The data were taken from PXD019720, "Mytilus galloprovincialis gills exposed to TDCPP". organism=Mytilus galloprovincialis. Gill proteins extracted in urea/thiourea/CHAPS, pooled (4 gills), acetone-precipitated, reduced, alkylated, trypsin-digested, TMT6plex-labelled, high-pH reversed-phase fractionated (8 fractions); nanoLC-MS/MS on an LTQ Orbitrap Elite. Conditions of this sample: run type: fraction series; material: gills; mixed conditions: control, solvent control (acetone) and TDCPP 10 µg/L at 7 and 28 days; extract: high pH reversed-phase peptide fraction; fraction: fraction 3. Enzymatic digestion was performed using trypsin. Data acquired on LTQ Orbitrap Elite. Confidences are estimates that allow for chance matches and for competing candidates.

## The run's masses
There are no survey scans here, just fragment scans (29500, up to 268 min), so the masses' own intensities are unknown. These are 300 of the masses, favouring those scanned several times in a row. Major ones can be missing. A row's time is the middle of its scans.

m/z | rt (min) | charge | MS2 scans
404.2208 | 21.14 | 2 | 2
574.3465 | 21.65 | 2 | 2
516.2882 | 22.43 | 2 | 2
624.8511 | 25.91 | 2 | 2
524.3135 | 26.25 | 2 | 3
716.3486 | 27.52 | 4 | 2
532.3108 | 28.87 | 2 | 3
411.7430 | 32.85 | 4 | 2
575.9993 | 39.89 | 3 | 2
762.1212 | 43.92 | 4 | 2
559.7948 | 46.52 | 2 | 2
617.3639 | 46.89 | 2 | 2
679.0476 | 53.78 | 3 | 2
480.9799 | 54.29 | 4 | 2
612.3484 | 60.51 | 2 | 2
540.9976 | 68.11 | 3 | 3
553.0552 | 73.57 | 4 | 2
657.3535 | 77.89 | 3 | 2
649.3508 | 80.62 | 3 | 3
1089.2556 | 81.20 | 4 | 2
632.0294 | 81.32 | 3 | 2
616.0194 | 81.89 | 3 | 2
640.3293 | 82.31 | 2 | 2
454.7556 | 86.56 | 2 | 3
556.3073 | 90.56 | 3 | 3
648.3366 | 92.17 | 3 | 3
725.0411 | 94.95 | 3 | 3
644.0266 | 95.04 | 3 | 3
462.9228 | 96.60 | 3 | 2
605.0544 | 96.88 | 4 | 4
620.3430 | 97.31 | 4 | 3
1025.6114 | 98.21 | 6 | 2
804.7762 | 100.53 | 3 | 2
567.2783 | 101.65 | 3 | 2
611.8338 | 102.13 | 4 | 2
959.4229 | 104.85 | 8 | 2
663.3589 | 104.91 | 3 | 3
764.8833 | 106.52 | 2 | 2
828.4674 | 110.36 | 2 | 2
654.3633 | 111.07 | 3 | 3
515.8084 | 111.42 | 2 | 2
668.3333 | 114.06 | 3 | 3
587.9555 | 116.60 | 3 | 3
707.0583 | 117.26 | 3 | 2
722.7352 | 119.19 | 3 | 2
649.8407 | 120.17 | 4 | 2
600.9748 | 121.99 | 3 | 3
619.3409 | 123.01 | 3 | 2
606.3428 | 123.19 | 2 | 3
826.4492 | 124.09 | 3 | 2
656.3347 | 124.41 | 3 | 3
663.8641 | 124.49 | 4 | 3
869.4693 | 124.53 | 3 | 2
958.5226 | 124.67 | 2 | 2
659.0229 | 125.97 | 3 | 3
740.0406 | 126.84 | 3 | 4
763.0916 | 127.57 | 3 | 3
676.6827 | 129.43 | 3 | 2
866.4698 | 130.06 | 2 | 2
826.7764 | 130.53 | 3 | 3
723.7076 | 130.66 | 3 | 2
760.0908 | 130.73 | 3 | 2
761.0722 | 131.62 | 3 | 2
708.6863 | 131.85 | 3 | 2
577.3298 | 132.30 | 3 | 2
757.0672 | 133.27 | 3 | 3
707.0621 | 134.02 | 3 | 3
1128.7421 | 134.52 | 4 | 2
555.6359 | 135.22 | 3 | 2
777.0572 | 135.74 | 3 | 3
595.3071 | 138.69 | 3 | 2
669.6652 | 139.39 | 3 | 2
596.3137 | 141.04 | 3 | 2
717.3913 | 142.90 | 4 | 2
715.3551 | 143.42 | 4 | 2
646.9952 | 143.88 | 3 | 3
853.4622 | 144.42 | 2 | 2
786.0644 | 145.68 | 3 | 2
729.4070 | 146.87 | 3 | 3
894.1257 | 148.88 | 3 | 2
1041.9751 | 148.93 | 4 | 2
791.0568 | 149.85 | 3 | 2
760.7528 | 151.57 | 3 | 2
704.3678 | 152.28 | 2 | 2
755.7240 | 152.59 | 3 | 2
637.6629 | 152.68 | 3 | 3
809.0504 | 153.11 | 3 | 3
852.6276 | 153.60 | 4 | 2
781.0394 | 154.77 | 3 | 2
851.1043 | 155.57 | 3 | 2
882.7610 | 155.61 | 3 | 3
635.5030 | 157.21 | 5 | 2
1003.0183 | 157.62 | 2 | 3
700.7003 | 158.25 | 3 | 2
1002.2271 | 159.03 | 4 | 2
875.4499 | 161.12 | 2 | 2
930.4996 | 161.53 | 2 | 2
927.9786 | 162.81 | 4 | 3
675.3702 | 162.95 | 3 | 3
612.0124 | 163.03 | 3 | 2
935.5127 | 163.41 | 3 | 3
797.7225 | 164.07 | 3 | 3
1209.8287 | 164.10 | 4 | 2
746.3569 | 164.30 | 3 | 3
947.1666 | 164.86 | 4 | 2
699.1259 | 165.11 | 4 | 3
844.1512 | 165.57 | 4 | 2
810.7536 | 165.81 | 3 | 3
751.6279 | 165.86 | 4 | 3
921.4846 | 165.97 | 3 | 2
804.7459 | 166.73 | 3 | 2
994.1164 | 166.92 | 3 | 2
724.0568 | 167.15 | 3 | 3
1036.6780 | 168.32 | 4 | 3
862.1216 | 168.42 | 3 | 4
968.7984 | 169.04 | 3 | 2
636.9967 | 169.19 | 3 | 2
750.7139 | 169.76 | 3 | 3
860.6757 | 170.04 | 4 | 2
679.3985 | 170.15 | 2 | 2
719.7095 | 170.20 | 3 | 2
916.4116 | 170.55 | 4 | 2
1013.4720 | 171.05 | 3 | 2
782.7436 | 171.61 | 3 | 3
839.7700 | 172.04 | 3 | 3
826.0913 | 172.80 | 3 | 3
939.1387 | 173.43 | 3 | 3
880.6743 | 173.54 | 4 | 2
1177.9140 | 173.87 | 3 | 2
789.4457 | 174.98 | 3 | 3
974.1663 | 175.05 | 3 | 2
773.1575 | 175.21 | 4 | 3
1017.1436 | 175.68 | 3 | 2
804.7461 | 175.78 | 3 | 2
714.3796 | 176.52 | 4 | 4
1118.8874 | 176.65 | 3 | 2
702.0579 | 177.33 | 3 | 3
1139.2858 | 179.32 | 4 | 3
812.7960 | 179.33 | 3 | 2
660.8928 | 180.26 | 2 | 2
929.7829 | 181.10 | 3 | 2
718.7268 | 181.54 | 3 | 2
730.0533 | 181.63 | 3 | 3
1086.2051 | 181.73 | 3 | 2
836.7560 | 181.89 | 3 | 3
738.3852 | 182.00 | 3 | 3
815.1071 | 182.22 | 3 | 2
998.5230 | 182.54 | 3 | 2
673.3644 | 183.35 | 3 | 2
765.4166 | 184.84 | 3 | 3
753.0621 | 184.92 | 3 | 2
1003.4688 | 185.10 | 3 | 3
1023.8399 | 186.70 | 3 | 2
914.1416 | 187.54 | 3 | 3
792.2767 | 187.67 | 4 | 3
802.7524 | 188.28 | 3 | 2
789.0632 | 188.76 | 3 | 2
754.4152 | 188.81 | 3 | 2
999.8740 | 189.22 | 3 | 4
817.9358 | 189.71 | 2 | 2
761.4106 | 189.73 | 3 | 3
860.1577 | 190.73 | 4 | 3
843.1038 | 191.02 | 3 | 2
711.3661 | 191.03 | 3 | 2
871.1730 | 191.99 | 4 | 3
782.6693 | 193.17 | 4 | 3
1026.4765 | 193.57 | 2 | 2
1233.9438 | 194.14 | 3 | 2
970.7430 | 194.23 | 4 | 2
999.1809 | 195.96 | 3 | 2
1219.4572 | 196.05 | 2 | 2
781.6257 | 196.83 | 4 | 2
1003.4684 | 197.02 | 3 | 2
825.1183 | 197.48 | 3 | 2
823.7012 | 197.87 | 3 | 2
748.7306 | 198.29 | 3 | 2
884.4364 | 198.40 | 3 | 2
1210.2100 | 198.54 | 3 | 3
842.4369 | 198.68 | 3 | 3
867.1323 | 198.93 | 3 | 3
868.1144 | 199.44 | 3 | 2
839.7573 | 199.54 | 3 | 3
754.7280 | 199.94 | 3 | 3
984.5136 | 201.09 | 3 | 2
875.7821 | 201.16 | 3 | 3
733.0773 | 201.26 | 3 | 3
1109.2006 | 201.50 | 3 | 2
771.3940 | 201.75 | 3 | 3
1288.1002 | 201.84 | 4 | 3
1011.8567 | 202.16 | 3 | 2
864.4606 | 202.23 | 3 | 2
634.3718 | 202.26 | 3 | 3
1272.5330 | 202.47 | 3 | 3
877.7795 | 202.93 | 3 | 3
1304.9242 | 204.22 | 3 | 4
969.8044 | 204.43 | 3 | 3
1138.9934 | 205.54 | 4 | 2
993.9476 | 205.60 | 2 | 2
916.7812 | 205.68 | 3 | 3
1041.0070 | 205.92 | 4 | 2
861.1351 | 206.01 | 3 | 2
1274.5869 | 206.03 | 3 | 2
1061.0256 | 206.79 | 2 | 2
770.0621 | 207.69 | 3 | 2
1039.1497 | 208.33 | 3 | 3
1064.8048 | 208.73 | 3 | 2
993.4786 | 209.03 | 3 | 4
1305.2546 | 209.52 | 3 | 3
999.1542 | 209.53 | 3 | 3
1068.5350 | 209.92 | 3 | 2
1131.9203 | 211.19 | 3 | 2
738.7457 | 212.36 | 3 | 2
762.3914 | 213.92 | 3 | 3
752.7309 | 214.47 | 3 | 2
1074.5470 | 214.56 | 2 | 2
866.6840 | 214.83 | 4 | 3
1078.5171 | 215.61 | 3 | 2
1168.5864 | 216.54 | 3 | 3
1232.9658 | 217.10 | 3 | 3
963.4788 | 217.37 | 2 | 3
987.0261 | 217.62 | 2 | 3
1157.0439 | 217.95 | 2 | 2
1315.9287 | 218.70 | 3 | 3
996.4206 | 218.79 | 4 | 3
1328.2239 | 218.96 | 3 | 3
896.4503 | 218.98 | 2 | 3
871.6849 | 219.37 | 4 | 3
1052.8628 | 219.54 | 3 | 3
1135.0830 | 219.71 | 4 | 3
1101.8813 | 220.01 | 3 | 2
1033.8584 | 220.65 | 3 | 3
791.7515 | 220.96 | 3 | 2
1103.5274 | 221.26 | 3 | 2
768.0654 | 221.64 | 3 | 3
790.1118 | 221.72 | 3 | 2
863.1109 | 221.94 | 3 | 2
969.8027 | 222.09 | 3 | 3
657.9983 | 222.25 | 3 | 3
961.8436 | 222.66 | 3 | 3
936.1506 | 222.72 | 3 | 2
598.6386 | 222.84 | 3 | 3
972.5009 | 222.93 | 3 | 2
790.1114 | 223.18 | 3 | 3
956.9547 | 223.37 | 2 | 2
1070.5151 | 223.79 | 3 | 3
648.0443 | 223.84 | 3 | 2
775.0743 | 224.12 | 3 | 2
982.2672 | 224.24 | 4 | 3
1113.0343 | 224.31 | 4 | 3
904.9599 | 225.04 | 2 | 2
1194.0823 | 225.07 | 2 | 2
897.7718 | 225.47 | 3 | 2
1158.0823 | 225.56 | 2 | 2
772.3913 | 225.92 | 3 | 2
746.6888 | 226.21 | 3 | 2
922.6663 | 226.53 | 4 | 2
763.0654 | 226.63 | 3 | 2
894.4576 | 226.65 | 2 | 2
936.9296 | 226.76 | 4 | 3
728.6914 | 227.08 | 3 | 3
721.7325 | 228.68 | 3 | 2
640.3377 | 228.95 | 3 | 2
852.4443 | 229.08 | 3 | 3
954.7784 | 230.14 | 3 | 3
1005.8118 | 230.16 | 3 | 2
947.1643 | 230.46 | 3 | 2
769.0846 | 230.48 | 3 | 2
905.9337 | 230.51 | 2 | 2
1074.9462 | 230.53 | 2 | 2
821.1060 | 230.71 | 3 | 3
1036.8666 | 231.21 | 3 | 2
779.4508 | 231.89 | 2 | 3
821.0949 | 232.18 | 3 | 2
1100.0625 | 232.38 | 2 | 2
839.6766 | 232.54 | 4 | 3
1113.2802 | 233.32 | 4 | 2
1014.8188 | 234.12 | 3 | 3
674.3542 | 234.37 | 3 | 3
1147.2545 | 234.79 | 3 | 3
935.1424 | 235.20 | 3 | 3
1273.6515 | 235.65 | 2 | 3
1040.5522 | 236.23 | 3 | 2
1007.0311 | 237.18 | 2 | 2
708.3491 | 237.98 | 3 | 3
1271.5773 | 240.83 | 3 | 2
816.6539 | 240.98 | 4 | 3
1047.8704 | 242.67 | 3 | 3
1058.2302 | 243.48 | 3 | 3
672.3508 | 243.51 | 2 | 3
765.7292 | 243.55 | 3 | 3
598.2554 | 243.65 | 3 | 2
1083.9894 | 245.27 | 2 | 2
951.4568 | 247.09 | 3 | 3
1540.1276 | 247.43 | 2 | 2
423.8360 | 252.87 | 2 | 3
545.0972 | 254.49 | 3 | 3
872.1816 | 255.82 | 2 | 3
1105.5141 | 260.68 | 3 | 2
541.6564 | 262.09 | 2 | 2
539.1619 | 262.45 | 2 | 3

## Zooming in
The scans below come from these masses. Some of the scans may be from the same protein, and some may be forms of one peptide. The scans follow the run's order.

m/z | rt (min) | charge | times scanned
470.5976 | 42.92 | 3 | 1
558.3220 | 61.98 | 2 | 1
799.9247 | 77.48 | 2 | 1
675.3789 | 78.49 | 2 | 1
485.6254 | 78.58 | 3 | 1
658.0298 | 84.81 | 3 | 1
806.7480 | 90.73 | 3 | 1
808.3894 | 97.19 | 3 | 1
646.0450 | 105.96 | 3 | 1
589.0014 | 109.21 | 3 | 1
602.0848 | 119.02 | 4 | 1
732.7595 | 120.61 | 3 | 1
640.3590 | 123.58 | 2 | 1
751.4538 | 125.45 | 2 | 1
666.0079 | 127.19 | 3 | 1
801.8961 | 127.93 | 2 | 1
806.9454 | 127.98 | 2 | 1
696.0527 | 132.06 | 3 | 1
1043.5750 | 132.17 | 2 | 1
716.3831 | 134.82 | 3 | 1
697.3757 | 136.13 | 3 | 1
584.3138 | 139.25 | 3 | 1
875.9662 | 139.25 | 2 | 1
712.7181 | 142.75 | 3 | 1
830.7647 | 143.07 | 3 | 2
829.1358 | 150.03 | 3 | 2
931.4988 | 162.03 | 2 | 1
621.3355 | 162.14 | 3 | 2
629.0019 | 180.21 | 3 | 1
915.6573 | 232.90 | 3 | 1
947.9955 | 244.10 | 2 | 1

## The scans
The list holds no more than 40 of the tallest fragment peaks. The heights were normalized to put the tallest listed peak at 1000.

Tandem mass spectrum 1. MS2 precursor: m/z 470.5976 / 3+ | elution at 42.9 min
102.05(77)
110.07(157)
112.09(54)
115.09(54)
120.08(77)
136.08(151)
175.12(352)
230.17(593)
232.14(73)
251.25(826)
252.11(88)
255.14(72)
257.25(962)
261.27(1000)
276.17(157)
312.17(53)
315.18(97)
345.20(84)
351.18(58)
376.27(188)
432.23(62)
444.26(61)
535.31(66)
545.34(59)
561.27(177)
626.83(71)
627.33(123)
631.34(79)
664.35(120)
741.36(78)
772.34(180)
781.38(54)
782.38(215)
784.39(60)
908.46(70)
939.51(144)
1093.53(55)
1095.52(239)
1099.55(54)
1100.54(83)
Proposed sequence: [TMT6plex]-DSEYK[TMT6plex]GPR 90%
Fragment matches:
102.05 → E immonium
112.09 → R-NH3 immonium
136.08 → Y immonium
175.12 → y1
230.17 → cleaved tag
255.14 → y2-NH3
312.17 → y3-NH3
345.20 → b1
432.23 → b2
561.27 → b3

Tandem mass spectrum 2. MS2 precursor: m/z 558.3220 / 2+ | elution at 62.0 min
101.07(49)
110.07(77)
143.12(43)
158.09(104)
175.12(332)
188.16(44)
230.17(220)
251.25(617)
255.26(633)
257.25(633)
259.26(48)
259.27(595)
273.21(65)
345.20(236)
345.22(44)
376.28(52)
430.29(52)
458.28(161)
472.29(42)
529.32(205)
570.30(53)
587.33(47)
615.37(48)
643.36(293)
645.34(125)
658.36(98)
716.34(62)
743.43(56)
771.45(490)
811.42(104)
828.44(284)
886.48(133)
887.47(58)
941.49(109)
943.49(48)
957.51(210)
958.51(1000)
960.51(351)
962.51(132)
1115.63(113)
Proposed sequence: [TMT6plex]-DLANQGIR 99%
Fragment matches:
101.07 → Q immonium
158.09 → y1-NH3
175.12 → y1
230.17 → cleaved tag
345.20 → b1
345.22 → y3
430.29 → a2
458.28 → b2
529.32 → b3
570.30 → y5-NH3
587.33 → y5
615.37 → a4
643.36 → b4
658.36 → y6
771.45 → y7
811.42 → b6-NH3
828.44 → b6

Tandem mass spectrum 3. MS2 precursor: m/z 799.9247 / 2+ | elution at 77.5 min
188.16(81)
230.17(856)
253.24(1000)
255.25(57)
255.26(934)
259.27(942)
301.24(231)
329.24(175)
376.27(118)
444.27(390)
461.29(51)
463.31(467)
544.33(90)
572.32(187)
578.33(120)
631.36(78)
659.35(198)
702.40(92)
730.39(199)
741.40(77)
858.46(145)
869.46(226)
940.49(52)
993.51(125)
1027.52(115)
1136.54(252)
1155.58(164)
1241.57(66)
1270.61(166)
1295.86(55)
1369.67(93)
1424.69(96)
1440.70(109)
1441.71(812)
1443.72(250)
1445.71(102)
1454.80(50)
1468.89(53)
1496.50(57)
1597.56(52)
Proposed sequence: [TMT6plex]-VDQSAAGYDSK[TMT6plex] 99%
Fragment matches:
230.17 → cleaved tag
301.24 → a1
329.24 → b1
376.27 → y1
444.27 → b2
463.31 → y2
544.33 → a3
572.32 → b3
578.33 → y3
631.36 → a4
659.35 → b4
702.40 → a5
730.39 → b5
741.40 → y4
858.46 → b7
869.46 → y6
940.49 → y7
1027.52 → y8
1136.54 → b9
1155.58 → y9
1270.61 → y10

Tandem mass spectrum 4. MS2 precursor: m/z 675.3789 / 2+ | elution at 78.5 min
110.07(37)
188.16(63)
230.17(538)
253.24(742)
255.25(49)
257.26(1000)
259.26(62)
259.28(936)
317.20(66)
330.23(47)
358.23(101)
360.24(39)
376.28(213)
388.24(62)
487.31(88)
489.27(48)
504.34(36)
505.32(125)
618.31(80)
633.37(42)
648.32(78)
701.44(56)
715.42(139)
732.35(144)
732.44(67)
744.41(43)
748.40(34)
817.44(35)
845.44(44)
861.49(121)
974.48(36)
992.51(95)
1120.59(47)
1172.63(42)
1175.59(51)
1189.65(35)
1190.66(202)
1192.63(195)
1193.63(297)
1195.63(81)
Proposed sequence: [TMT6plex]-QMENIEK[TMT6plex] 99%
Fragment matches:
230.17 → cleaved tag
330.23 → a1
358.23 → b1
376.28 → y1
487.31 → y2-H2O
489.27 → b2
505.32 → y2
618.31 → b3
715.42 → y4-NH3
732.35 → b4
732.44 → y4
817.44 → a5
845.44 → b5
861.49 → y5
974.48 → b6

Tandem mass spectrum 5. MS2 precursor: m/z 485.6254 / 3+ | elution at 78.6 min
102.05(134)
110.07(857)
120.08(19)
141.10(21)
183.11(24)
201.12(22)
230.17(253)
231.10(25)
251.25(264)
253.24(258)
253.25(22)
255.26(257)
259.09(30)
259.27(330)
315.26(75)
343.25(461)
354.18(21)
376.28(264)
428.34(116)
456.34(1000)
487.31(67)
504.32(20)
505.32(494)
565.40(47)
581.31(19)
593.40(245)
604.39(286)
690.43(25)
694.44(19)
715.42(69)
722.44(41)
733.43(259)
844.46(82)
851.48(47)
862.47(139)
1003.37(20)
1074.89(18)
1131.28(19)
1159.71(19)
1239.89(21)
Proposed sequence: [TMT6plex]-LIHEEVEK[TMT6plex] 98%
Fragment matches:
102.05 → E immonium
110.07 → H immonium
230.17 → cleaved tag
231.10 → internal-EE-CO
259.09 → internal-EE
315.26 → a1
343.25 → b1
376.28 → y1
428.34 → a2
456.34 → b2
487.31 → y2-H2O
505.32 → y2
565.40 → a3
593.40 → b3
604.39 → y3
694.44 → a4
715.42 → y4-H2O
722.44 → b4
733.43 → y4
844.46 → y5-H2O
851.48 → b5
862.47 → y5

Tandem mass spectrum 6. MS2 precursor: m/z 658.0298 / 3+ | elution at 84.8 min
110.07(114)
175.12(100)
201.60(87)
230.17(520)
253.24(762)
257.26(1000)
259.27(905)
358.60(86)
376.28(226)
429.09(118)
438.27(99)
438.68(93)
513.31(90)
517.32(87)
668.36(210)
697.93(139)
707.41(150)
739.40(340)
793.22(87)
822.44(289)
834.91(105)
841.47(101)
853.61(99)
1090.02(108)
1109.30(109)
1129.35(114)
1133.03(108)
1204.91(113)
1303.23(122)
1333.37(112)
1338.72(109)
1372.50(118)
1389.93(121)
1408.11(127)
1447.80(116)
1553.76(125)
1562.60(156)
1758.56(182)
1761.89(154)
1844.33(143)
Proposed sequence: [TMT6plex]-AHTEAIANLDETTK[TMT6plex] 90%
Fragment matches:
110.07 → H immonium
230.17 → cleaved tag
376.28 → y1
438.27 → b2
668.36 → b4
707.41 → y4
739.40 → b5
822.44 → y5

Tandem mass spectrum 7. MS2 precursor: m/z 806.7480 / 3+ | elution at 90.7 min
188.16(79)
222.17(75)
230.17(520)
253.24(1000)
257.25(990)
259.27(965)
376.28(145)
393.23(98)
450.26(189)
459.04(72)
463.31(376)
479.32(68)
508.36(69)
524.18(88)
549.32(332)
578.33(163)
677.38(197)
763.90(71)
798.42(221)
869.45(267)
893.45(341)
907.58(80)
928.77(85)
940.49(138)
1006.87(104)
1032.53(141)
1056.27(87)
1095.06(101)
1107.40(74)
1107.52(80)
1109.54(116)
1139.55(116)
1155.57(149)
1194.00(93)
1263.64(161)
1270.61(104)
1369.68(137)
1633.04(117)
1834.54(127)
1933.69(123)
Relative to scan 3, the neutral mass is about 819.39 Da heavier. Recurring here: scan 3's y1, y2, y3, y6, y7, y9 and y10. Moved by the same mass: that scan's b2 to 1263.64 (b9 here).
Proposed sequence: [TMT6plex]-YGVQTDRVDQSAAGYDSK[TMT6plex] 99%
Fragment matches:
230.17 → cleaved tag
376.28 → y1
393.23 → b1
450.26 → b2
463.31 → y2
549.32 → b3
578.33 → y3
677.38 → b4
798.42 → y5
869.45 → y6
893.45 → b6
940.49 → y7
1032.53 → b7-NH3
1155.57 → y9
1263.64 → b9
1270.61 → y10
1369.68 → y11

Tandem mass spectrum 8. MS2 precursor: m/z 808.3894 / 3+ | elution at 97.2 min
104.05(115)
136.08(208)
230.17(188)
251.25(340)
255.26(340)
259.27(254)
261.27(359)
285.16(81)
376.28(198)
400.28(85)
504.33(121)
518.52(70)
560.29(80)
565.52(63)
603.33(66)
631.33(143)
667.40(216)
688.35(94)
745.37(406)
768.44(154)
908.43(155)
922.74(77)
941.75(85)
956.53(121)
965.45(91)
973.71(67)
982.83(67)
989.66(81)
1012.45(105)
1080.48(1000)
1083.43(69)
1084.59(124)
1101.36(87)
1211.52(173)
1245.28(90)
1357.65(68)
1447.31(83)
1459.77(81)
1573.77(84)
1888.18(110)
Proposed sequence: [TMT6plex]-DQSAGGYGDMQGASTTYQK[TMT6plex] 99%
Fragment matches:
104.05 → M immonium
136.08 → Y immonium
230.17 → cleaved tag
376.28 → y1
504.33 → y2
560.29 → b3
603.33 → a4
631.33 → b4
667.40 → y3
688.35 → b5
745.37 → b6
768.44 → y4
908.43 → b7
956.53 → y6
965.45 → b8
1080.48 → b9
1084.59 → y8
1211.52 → b10

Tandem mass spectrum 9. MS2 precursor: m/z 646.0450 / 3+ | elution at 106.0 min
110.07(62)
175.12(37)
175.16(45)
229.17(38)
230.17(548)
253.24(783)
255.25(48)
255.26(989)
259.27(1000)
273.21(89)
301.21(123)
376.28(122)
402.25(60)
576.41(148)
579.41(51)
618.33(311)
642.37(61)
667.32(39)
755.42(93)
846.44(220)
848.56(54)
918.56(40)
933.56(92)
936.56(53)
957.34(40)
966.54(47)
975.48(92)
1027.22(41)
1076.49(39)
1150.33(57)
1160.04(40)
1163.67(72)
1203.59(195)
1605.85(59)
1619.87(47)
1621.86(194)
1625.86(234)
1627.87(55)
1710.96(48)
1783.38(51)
Proposed sequence: [TMT6plex]-ATTDLDELDK[TMT6plex]K[TMT6plex] 99%
Fragment matches:
230.17 → cleaved tag
273.21 → a1
301.21 → b1
376.28 → y1
402.25 → b2
618.33 → b4
846.44 → b6
848.56 → y3
975.48 → b7
1203.59 → b9

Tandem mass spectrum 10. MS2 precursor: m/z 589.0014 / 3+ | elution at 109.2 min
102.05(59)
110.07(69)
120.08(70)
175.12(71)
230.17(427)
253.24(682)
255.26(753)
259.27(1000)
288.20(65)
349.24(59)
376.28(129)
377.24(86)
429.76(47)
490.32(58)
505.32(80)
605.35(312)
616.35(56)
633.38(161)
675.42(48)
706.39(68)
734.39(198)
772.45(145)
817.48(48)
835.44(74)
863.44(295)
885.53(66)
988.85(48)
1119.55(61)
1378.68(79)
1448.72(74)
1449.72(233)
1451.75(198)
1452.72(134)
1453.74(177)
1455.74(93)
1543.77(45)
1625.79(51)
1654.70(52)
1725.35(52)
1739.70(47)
Proposed sequence: [TMT6plex]-FLDEEIRQEK[TMT6plex] 99%
Fragment matches:
102.05 → E immonium
120.08 → F immonium
230.17 → cleaved tag
349.24 → a1
376.28 → y1
377.24 → b1
490.32 → b2
505.32 → y2
605.35 → b3
616.35 → y3-NH3
633.38 → y3
706.39 → a4
734.39 → b4
772.45 → y4-NH3
835.44 → a5
863.44 → b5
885.53 → y5-NH3

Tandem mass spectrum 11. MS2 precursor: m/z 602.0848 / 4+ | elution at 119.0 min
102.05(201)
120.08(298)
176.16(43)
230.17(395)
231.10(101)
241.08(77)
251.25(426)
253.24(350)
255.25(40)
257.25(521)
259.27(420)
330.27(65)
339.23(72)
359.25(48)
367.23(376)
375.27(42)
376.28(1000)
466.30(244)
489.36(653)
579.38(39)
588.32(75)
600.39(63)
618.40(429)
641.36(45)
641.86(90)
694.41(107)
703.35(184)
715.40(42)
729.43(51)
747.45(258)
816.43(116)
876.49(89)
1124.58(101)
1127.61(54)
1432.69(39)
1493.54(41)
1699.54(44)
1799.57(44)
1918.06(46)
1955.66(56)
Proposed sequence: [TMT6plex]-HVLDK[TMT6plex]DDFTEEELK[TMT6plex] 99%
Fragment matches:
102.05 → E immonium
120.08 → F immonium
230.17 → cleaved tag
231.10 → internal-TE
339.23 → a1
359.25 → y1-NH3
367.23 → b1
376.28 → y1
466.30 → b2
489.36 → y2
579.38 → b3
588.32 → internal-DK[TMT6plex]D
600.39 → y3-H2O
618.40 → y3
641.36 → b7 2+
694.41 → b4
703.35 → internal-DK[TMT6plex]DD
729.43 → y4-H2O
747.45 → y4
876.49 → y5

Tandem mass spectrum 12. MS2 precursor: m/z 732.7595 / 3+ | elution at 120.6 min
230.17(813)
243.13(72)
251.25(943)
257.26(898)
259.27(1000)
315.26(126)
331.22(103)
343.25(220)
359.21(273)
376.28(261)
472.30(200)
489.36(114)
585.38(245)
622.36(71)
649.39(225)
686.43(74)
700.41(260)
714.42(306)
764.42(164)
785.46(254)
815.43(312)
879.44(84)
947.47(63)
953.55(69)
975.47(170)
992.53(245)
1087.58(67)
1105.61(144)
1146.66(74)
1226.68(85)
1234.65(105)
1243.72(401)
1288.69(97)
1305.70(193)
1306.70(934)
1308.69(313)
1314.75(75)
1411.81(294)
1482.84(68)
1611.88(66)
Proposed sequence: [TMT6plex]-IIEEAPAPGLSEEVRK[TMT6plex] 98%
Fragment matches:
230.17 → cleaved tag
315.26 → a1
343.25 → b1
376.28 → y1
585.38 → b3
622.36 → y9 2+
686.43 → a4
714.42 → b4
785.46 → b5
953.55 → b7
1146.66 → y8
1226.68 → y9-NH3
1243.72 → y9
1314.75 → y10
1411.81 → y11
1482.84 → y12
1611.88 → y13

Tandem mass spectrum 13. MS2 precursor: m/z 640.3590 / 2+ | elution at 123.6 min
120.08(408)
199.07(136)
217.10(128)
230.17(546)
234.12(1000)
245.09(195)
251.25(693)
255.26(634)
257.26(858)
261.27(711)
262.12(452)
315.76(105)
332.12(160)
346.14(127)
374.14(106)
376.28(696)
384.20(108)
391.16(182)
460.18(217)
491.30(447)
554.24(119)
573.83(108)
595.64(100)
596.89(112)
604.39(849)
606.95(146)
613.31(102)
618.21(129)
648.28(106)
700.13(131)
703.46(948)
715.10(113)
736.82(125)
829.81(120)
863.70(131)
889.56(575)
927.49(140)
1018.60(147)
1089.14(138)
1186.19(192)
Proposed sequence: NFESVVLDK[TMT6plex] 99%
Fragment matches:
120.08 → F immonium
230.17 → cleaved tag
234.12 → a2
245.09 → b2-NH3
262.12 → b2
374.14 → b3-NH3
376.28 → y1
391.16 → b3
460.18 → b4-H2O
491.30 → y2
604.39 → y3
703.46 → y4
889.56 → y6
1018.60 → y7

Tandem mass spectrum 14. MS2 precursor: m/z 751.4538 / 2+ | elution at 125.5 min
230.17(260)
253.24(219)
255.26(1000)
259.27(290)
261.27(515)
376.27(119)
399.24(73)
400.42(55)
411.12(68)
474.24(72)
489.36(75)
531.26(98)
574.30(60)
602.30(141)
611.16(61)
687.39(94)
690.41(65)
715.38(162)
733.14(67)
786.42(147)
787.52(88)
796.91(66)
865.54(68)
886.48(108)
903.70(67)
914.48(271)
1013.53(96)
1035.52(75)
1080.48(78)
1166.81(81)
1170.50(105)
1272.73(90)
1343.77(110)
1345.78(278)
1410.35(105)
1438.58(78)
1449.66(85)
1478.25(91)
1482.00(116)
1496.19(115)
Proposed sequence: [TMT6plex]-EDGAIAQVLK[TMT6plex] 99%
Fragment matches:
230.17 → cleaved tag
376.27 → y1
474.24 → b2
489.36 → y2
531.26 → b3
574.30 → a4
602.30 → b4
687.39 → a5
715.38 → b5
786.42 → b6
787.52 → y5
886.48 → a7
914.48 → b7
1013.53 → b8

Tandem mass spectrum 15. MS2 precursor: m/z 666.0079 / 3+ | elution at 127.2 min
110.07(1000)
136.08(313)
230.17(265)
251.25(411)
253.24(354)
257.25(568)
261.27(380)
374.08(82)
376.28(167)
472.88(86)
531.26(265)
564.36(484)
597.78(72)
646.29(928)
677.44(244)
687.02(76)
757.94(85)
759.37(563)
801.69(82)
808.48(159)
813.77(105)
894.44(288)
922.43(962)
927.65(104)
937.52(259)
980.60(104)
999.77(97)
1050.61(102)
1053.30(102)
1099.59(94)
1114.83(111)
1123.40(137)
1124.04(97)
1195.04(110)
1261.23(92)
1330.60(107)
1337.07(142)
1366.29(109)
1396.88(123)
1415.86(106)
Proposed sequence: [TMT6plex]-EGN[Deamidated]DLYHEMITSK[TMT6plex] 95%
Fragment matches:
110.07 → H immonium
136.08 → Y immonium
230.17 → cleaved tag
376.28 → y1
531.26 → b3
564.36 → y3
646.29 → b4
677.44 → y4
759.37 → b5
808.48 → y5
894.44 → a6
922.43 → b6
937.52 → y6

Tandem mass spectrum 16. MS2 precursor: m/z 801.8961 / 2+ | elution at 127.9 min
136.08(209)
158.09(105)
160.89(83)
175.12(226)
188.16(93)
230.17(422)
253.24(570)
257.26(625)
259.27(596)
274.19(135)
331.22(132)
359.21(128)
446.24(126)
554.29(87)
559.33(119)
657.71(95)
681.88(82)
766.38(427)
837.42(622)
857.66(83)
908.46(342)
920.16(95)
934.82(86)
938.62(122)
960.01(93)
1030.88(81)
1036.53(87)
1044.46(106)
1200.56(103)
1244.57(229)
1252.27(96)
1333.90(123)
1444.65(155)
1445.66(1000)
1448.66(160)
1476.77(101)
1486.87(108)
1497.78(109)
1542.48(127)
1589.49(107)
Proposed sequence: [TMT6plex]-ESIYDAYEEVR 99%
Fragment matches:
136.08 → Y immonium
158.09 → y1-NH3
175.12 → y1
230.17 → cleaved tag
274.19 → y2
331.22 → a1
359.21 → b1
446.24 → b2
559.33 → b3
766.38 → y6
837.42 → b5
908.46 → b6
1044.46 → y8
1200.56 → b8
1244.57 → y10

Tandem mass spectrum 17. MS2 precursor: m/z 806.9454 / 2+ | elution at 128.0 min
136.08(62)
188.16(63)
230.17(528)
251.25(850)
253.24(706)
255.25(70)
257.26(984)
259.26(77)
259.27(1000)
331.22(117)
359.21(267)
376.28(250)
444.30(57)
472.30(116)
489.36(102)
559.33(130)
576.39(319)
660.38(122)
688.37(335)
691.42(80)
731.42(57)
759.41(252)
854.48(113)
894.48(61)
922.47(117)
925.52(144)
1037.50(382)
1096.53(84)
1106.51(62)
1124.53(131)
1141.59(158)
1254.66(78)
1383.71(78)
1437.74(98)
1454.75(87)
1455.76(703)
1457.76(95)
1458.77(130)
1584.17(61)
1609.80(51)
Proposed sequence: [TMT6plex]-ELSEAYDSLK[TMT6plex] 99%
Fragment matches:
136.08 → Y immonium
230.17 → cleaved tag
331.22 → a1
359.21 → b1
376.28 → y1
444.30 → a2
472.30 → b2
489.36 → y2
559.33 → b3
576.39 → y3
660.38 → a4
688.37 → b4
691.42 → y4
731.42 → a5
759.41 → b5
854.48 → y5
894.48 → a6
922.47 → b6
925.52 → y6
1037.50 → b7
1096.53 → a8
1106.51 → b8-H2O
1124.53 → b8
1141.59 → y8

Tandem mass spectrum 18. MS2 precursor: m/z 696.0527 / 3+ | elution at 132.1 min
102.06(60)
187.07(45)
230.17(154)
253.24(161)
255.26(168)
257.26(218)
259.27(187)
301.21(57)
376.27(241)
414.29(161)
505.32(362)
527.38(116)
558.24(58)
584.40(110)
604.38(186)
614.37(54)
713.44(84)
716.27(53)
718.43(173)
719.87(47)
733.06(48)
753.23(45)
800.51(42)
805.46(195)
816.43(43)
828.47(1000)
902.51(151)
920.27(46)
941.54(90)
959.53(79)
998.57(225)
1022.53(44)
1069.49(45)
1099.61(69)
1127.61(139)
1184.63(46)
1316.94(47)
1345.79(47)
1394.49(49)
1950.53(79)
Proposed sequence: [TMT6plex]-ALIGEDIGEGPSNVEK[TMT6plex] 99%
Fragment matches:
102.06 → E immonium
187.07 → internal-GE
230.17 → cleaved tag
301.21 → b1
376.27 → y1
414.29 → b2
505.32 → y2
527.38 → b3
584.40 → b4
604.38 → y3
713.44 → b5
718.43 → y4
805.46 → y5
828.47 → b6
902.51 → y6
941.54 → b7
959.53 → y7
998.57 → b8
1099.61 → a9
1127.61 → b9
1184.63 → b10

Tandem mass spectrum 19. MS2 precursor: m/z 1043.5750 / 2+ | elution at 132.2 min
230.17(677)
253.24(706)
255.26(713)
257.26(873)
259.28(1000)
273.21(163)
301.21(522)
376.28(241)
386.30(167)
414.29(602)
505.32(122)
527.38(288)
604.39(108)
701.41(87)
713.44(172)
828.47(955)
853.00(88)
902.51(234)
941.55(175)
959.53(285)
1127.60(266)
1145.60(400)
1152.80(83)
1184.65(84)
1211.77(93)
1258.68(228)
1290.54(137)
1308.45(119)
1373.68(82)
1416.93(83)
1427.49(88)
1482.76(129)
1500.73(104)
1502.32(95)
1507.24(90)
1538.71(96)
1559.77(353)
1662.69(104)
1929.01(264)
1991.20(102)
The same neutral mass as scan 18, at another charge and at about the same time. Recurring here: that scan's b7, b9, b10, y1, y2, y3, y6 and y7.
Proposed sequence: [TMT6plex]-ALIGEDIGEGPSNVEK[TMT6plex] 99%
Fragment matches:
230.17 → cleaved tag
273.21 → a1
301.21 → b1
376.28 → y1
386.30 → a2
414.29 → b2
505.32 → y2
527.38 → b3
604.39 → y3
701.41 → y4-NH3
713.44 → b5
828.47 → b6
902.51 → y6
941.55 → b7
959.53 → y7
1127.60 → b9
1145.60 → y9
1184.65 → b10
1258.68 → y10
1482.76 → b13
1559.77 → y13

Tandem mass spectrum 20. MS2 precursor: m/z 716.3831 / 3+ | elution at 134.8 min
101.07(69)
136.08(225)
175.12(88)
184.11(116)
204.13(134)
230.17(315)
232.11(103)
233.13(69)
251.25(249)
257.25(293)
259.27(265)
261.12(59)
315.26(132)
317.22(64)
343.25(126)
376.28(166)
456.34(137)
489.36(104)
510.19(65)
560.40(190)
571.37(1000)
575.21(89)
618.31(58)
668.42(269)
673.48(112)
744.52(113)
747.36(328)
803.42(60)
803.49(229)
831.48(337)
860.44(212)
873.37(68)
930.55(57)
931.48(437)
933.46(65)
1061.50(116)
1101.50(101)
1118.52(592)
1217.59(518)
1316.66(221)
Proposed sequence: [TMT6plex]-ILDPYVVGEEH[Carbamidomethyl]YTVAR 70%
Fragment matches:
136.08 → Y immonium
175.12 → y1
230.17 → cleaved tag
233.13 → internal-PY-CO
261.12 → internal-PY
315.26 → a1
343.25 → b1
456.34 → b2
510.19 → internal-GEEH[Carbamidomethyl]
571.37 → b3
668.42 → b4
803.42 → y6
803.49 → a5
831.48 → b5
930.55 → b6
1061.50 → y8
1101.50 → y9-NH3
1118.52 → y9
1217.59 → y10
1316.66 → y11

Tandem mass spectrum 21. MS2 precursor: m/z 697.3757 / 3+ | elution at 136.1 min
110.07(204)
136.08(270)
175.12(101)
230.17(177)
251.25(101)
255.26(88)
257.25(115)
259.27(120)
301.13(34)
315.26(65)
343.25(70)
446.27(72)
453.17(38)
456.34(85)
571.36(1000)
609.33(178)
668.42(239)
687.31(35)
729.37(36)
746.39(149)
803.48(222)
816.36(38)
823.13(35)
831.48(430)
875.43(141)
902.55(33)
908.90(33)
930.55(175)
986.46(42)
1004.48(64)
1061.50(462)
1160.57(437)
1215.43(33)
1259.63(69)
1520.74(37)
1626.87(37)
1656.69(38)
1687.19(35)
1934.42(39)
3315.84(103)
Proposed sequence: [TMT6plex]-ILDPYVVGEEHYTVAR 99%
Fragment matches:
110.07 → H immonium
136.08 → Y immonium
175.12 → y1
230.17 → cleaved tag
301.13 → internal-HY
315.26 → a1
343.25 → b1
446.27 → y4
453.17 → internal-GEEH
456.34 → b2
571.36 → b3
609.33 → y5
668.42 → b4
729.37 → y6-NH3
746.39 → y6
803.48 → a5
831.48 → b5
875.43 → y7
902.55 → a6
930.55 → b6
986.46 → y8-H2O
1004.48 → y8
1061.50 → y9
1160.57 → y10
1259.63 → y11

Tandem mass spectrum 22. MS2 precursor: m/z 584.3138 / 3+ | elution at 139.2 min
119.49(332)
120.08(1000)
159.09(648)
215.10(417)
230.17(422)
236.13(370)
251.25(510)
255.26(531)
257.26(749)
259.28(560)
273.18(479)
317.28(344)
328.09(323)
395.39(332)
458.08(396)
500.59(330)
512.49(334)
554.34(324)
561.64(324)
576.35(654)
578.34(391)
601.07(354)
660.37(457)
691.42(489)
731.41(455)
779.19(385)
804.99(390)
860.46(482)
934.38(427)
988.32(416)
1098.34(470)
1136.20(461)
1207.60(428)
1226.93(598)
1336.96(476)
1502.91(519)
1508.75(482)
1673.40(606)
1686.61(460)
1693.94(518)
Proposed sequence: [TMT6plex]-TTDLAEEWAEK[TMT6plex] 90%
Fragment matches:
159.09 → W immonium
230.17 → cleaved tag
576.35 → y3
660.37 → b4
731.41 → b5
860.46 → b6

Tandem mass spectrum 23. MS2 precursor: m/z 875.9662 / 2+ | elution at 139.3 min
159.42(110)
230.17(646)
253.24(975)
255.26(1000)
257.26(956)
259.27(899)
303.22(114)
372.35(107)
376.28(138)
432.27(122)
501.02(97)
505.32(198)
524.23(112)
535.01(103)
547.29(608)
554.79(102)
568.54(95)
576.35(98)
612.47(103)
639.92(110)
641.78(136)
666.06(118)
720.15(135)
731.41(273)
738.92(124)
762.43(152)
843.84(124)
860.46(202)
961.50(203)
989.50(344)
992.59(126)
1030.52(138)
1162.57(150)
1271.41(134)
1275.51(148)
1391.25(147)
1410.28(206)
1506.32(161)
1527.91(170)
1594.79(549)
The same neutral mass as scan 22, in a different charge state and at about the same time. Shared peaks include that scan's b5, b6 and y3.
Proposed sequence: [TMT6plex]-TTDLAEEWAEK[TMT6plex] 99%
Fragment matches:
230.17 → cleaved tag
303.22 → a1
376.28 → y1
432.27 → b2
505.32 → y2
547.29 → b3
576.35 → y3
731.41 → b5
762.43 → y4
860.46 → b6
961.50 → a7
989.50 → b7

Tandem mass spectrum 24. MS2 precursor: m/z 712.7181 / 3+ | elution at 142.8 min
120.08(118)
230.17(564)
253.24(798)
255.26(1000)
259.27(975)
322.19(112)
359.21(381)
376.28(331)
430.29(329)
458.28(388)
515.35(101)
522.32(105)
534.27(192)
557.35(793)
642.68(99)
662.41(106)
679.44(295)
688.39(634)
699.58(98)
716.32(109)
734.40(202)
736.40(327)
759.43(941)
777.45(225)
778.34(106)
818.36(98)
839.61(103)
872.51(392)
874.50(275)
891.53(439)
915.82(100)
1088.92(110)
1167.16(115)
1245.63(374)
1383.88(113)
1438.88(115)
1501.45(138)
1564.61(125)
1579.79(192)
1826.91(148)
Proposed sequence: [TMT6plex]-EVVMALEEDPDFRK[TMT6plex] 99%
Fragment matches:
120.08 → F immonium
230.17 → cleaved tag
359.21 → b1
376.28 → y1
430.29 → a2
458.28 → b2
515.35 → y2-NH3
557.35 → b3
662.41 → y3-NH3
679.44 → y3
688.39 → b4
759.43 → b5
777.45 → y4-NH3
872.51 → b6
874.50 → y5-NH3
891.53 → y5
1245.63 → b9
1579.79 → y11

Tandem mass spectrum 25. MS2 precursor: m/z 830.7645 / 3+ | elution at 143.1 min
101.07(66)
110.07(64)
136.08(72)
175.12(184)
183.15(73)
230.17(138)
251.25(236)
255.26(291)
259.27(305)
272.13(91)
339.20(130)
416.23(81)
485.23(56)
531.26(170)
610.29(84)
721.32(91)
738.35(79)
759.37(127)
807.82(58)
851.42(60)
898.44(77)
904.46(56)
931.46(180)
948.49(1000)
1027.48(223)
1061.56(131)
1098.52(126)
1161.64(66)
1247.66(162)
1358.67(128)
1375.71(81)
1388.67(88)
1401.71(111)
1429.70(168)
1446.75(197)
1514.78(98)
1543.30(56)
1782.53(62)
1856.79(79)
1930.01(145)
Proposed sequence: [TMT6plex]-ADDLDREAQSVIPLQYGTNR 99%
Fragment matches:
101.07 → Q immonium
136.08 → Y immonium
175.12 → y1
230.17 → cleaved tag
272.13 → y2-NH3
339.20 → internal-PLQ
416.23 → b2
531.26 → b3
610.29 → y5
721.32 → y6-NH3
738.35 → y6
759.37 → b5
851.42 → y7
898.44 → b6-NH3
931.46 → y8-NH3
948.49 → y8
1027.48 → b7-NH3
1061.56 → y9
1098.52 → b8-NH3
1247.66 → y11
1358.67 → y12-NH3
1375.71 → y12
1401.71 → a11
1429.70 → b11
1446.75 → y13

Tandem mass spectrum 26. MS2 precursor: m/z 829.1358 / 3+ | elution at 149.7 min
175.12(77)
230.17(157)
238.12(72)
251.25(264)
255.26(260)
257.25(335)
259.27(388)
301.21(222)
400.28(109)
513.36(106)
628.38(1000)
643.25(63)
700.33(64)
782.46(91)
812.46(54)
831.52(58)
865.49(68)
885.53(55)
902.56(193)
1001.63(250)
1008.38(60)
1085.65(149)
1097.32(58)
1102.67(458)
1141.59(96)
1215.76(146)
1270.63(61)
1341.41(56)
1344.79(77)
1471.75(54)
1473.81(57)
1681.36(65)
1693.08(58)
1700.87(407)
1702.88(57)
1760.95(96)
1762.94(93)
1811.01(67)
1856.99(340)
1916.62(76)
Proposed sequence: [TMT6plex]-AVLDPGTEEEITVAEAVK[TMT6plex]R 99%
Fragment matches:
175.12 → y1
230.17 → cleaved tag
301.21 → b1
400.28 → b2
513.36 → b3
628.38 → b4
643.25 → internal-PGTEEE
782.46 → b6
831.52 → y5
865.49 → b7-H2O
885.53 → y6-NH3
902.56 → y6
1001.63 → y7
1085.65 → y8-NH3
1102.67 → y8
1141.59 → b9
1215.76 → y9
1270.63 → b10
1344.79 → y10
1760.95 → y14

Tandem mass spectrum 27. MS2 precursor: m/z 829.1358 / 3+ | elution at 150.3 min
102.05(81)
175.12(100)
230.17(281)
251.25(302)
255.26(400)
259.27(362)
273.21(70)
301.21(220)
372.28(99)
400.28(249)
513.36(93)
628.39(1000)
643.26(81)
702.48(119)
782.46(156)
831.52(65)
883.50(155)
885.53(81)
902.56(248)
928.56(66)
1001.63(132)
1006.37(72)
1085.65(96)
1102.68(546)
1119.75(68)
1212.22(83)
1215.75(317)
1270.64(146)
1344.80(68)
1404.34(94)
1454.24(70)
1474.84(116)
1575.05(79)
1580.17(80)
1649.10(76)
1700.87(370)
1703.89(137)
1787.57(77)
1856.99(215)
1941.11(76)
The same precursor as scan 26. Shared peaks include scan 26's b10, y1, y5, y6, y7, y8, y9 and y10.
Proposed sequence: [TMT6plex]-AVLDPGTEEEITVAEAVK[TMT6plex]R 99%
Fragment matches:
102.05 → E immonium
175.12 → y1
230.17 → cleaved tag
273.21 → a1
301.21 → b1
372.28 → a2
400.28 → b2
513.36 → b3
628.39 → b4
643.26 → internal-PGTEEE
702.48 → y4
782.46 → b6
831.52 → y5
883.50 → b7
885.53 → y6-NH3
902.56 → y6
1001.63 → y7
1085.65 → y8-NH3
1102.68 → y8
1215.75 → y9
1270.64 → b10
1344.80 → y10

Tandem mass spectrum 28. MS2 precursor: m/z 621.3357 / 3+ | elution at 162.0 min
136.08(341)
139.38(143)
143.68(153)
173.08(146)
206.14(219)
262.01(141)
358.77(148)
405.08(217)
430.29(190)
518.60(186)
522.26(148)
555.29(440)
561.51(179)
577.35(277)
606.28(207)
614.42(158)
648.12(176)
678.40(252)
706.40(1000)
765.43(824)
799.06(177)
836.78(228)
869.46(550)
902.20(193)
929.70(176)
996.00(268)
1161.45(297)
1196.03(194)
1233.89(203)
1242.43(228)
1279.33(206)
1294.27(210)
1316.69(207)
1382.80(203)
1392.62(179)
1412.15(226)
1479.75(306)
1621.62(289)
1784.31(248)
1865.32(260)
Proposed sequence: [TMT6plex]-TVFEYVEPLPEGPR 90%
Fragment matches:
136.08 → Y immonium
430.29 → b2
555.29 → y5
577.35 → b3
678.40 → a4
706.40 → b4
765.43 → y7
869.46 → b5

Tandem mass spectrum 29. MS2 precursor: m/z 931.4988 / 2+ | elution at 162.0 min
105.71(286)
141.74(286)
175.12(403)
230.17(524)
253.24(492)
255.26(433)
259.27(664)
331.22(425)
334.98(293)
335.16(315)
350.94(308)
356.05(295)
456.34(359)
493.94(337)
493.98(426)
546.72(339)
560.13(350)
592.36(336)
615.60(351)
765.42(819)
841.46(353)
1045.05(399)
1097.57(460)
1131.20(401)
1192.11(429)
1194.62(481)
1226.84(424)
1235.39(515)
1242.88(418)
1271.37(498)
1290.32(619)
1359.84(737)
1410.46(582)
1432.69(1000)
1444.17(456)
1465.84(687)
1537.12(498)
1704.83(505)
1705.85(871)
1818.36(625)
Proposed sequence: [TMT6plex]-TVFEYVEPLPEGPR 90%
Fragment matches:
175.12 → y1
230.17 → cleaved tag
331.22 → b1
765.42 → y7
1097.57 → b7
1194.62 → b8
1432.69 → y12

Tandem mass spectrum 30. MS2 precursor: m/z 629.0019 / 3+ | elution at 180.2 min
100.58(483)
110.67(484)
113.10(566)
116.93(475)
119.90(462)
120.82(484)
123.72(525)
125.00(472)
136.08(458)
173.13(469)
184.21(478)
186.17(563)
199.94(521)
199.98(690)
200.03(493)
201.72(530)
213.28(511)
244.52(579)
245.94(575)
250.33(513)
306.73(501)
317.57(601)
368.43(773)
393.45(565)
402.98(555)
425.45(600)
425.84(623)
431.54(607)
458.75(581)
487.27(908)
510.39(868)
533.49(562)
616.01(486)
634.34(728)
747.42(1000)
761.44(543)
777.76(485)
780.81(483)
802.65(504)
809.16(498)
Proposed sequence: [TMT6plex]-EQFLYTTEQLLDR 90%
Fragment matches:
136.08 → Y immonium
487.27 → b2
634.34 → b3
747.42 → b4

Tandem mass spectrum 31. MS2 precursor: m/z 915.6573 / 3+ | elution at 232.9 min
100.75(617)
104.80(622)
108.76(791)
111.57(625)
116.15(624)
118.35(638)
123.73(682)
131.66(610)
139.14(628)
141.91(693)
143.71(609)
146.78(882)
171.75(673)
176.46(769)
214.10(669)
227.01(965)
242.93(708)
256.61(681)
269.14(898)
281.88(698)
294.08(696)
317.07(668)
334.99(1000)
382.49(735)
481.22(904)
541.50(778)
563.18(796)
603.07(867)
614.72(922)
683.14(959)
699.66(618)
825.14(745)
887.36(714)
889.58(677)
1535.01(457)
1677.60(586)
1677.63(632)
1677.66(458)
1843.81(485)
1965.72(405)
Proposed sequence: none found

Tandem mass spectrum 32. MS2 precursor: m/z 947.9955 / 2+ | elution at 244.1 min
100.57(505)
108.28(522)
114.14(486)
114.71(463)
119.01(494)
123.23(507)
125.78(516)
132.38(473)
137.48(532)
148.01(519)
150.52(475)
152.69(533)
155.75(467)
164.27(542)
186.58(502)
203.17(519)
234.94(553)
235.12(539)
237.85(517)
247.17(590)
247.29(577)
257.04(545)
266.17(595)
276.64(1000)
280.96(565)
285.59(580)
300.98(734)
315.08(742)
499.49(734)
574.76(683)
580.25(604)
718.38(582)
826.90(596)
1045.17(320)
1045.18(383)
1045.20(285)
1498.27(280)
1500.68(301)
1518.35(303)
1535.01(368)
Proposed sequence: unidentified

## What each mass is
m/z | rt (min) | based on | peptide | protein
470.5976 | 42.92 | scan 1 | [TMT6plex]-DSEYK[TMT6plex]GPR | Protein disulfide-isomerase (A0A8B6BL85)
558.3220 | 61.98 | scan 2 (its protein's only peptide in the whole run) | [TMT6plex]-DLANQGIR | 3-hydroxyacyl-CoA dehydrogenase type-2 (A0A8B6C624) (rests on one peptide)
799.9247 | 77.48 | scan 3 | [TMT6plex]-VDQSAAGYDSK[TMT6plex] | Cortactin (A0A8B6BP95)
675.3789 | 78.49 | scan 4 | [TMT6plex]-QMENIEK[TMT6plex] | Transgelin (A0A8B6E9J1)
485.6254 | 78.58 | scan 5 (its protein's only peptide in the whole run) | [TMT6plex]-LIHEEVEK[TMT6plex] | Cilia- and flagella-associated protein 53 (A0A8B6BL13) (rests on one peptide)
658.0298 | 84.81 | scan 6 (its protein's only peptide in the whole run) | [TMT6plex]-AHTEAIANLDETTK[TMT6plex] | Basal body-orientation factor 1 (A0A8B6CBQ6) (rests on one peptide)
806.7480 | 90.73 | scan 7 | [TMT6plex]-YGVQTDRVDQSAAGYDSK[TMT6plex] | Cortactin (A0A8B6BP95)
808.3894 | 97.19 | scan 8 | [TMT6plex]-DQSAGGYGDMQGASTTYQK[TMT6plex] | Cortactin (A0A8B6BP95)
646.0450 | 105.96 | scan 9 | [TMT6plex]-ATTDLDELDK[TMT6plex]K[TMT6plex] | Nucleobindin (A0A8B6D388)
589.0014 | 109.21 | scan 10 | [TMT6plex]-FLDEEIRQEK[TMT6plex] | Reverse transcriptase domain-containing protein (A0A8B6BZ12)
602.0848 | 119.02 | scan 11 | [TMT6plex]-HVLDK[TMT6plex]DDFTEEELK[TMT6plex] | Protein disulfide-isomerase (A0A8B6BL85)
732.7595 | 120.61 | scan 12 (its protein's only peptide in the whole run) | [TMT6plex]-IIEEAPAPGLSEEVRK[TMT6plex] | 3-methylcrotonyl-CoA carboxylase alpha subunit (A0A8B6HQN1) (rests on one peptide)
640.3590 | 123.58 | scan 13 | NFESVVLDK[TMT6plex] | Protein disulfide-isomerase (A0A8B6BL85)
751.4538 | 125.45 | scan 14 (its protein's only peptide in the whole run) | [TMT6plex]-EDGAIAQVLK[TMT6plex] | Neuronal alpha-2 acetylcholine receptor subunit (A0A3R5Q3C2) (rests on one peptide)
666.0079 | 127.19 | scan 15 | [TMT6plex]-EGN[Deamidated]DLYHEMITSK[TMT6plex] | ATP synthase subunit beta (A0A8B6H7T7)
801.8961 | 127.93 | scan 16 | [TMT6plex]-ESIYDAYEEVR | ADF-H domain-containing protein (A0A8B6CEA7)
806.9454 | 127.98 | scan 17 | [TMT6plex]-ELSEAYDSLK[TMT6plex] | SH3 domain-containing protein (A0A8B6HA24)
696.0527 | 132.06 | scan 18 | [TMT6plex]-ALIGEDIGEGPSNVEK[TMT6plex] | Transgelin (A0A8B6E9J1)
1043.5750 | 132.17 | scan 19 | [TMT6plex]-ALIGEDIGEGPSNVEK[TMT6plex] | Transgelin (A0A8B6E9J1)
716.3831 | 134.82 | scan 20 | [TMT6plex]-ILDPYVVGEEH[Carbamidomethyl]YTVAR (uncertain) | ATP synthase subunit beta (A0A8B6H7T7), if the peptide is right
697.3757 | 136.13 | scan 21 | [TMT6plex]-ILDPYVVGEEHYTVAR | ATP synthase subunit beta (A0A8B6H7T7)
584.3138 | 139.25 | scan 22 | [TMT6plex]-TTDLAEEWAEK[TMT6plex] | Transgelin (A0A8B6E9J1)
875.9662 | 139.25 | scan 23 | [TMT6plex]-TTDLAEEWAEK[TMT6plex] | Transgelin (A0A8B6E9J1)
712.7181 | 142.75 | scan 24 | [TMT6plex]-EVVMALEEDPDFRK[TMT6plex] | Nucleobindin (A0A8B6D388)
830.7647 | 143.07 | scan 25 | [TMT6plex]-ADDLDREAQSVIPLQYGTNR | Transgelin (A0A8B6E9J1)
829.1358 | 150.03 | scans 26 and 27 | [TMT6plex]-AVLDPGTEEEITVAEAVK[TMT6plex]R | SH3 domain-containing protein (A0A8B6HA24)
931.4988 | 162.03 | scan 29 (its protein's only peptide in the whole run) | [TMT6plex]-TVFEYVEPLPEGPR | START domain-containing protein (A0A8B6H4U1) (rests on one peptide)
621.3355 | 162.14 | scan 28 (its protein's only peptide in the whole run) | [TMT6plex]-TVFEYVEPLPEGPR | START domain-containing protein (A0A8B6H4U1) (rests on one peptide)
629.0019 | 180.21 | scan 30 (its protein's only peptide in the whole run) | [TMT6plex]-EQFLYTTEQLLDR | AFG3 family protein (A0A8B6DJM9) (rests on one peptide)
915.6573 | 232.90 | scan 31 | unlabelled | -
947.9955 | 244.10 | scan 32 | unlabelled | -

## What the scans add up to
- Scans 1, 11 and 13: 3 peptides of Protein disulfide-isomerase (MGAL_10B042352, A0A8B6BL85). These scans cover residues 239-246, 346-359 and 508-516 of its 617 residues.
- Scans 3, 7 and 8: 3 peptides of Cortactin (MGAL_10B060792, A0A8B6BP95). These scans cover residues 445-462 and 490-508 of its 723 residues.
- Scans 4, 18, 19, 22, 23 and 25: 4 peptides of Transgelin (MGAL_10B011673, A0A8B6E9J1). These scans cover residues 36-51, 95-101, 324-343 and 583-593 of its 614 residues.
- Scans 9 and 24: 2 peptides of Nucleobindin (MGAL_10B026134, A0A8B6D388). These scans cover residues 50-63 and 161-171 of its 577 residues.
- Scans 15 and 21: 2 peptides of ATP synthase subunit beta (MGAL_10B034457, A0A8B6H7T7). These scans cover residues 268-280 and 433-448 of its 554 residues. Scan 20 may belong here too.
- Scans 17, 26 and 27: 2 peptides of SH3 domain-containing protein (MGAL_10B073607, A0A8B6HA24). These scans cover residues 140-149 and 747-765 of its 916 residues.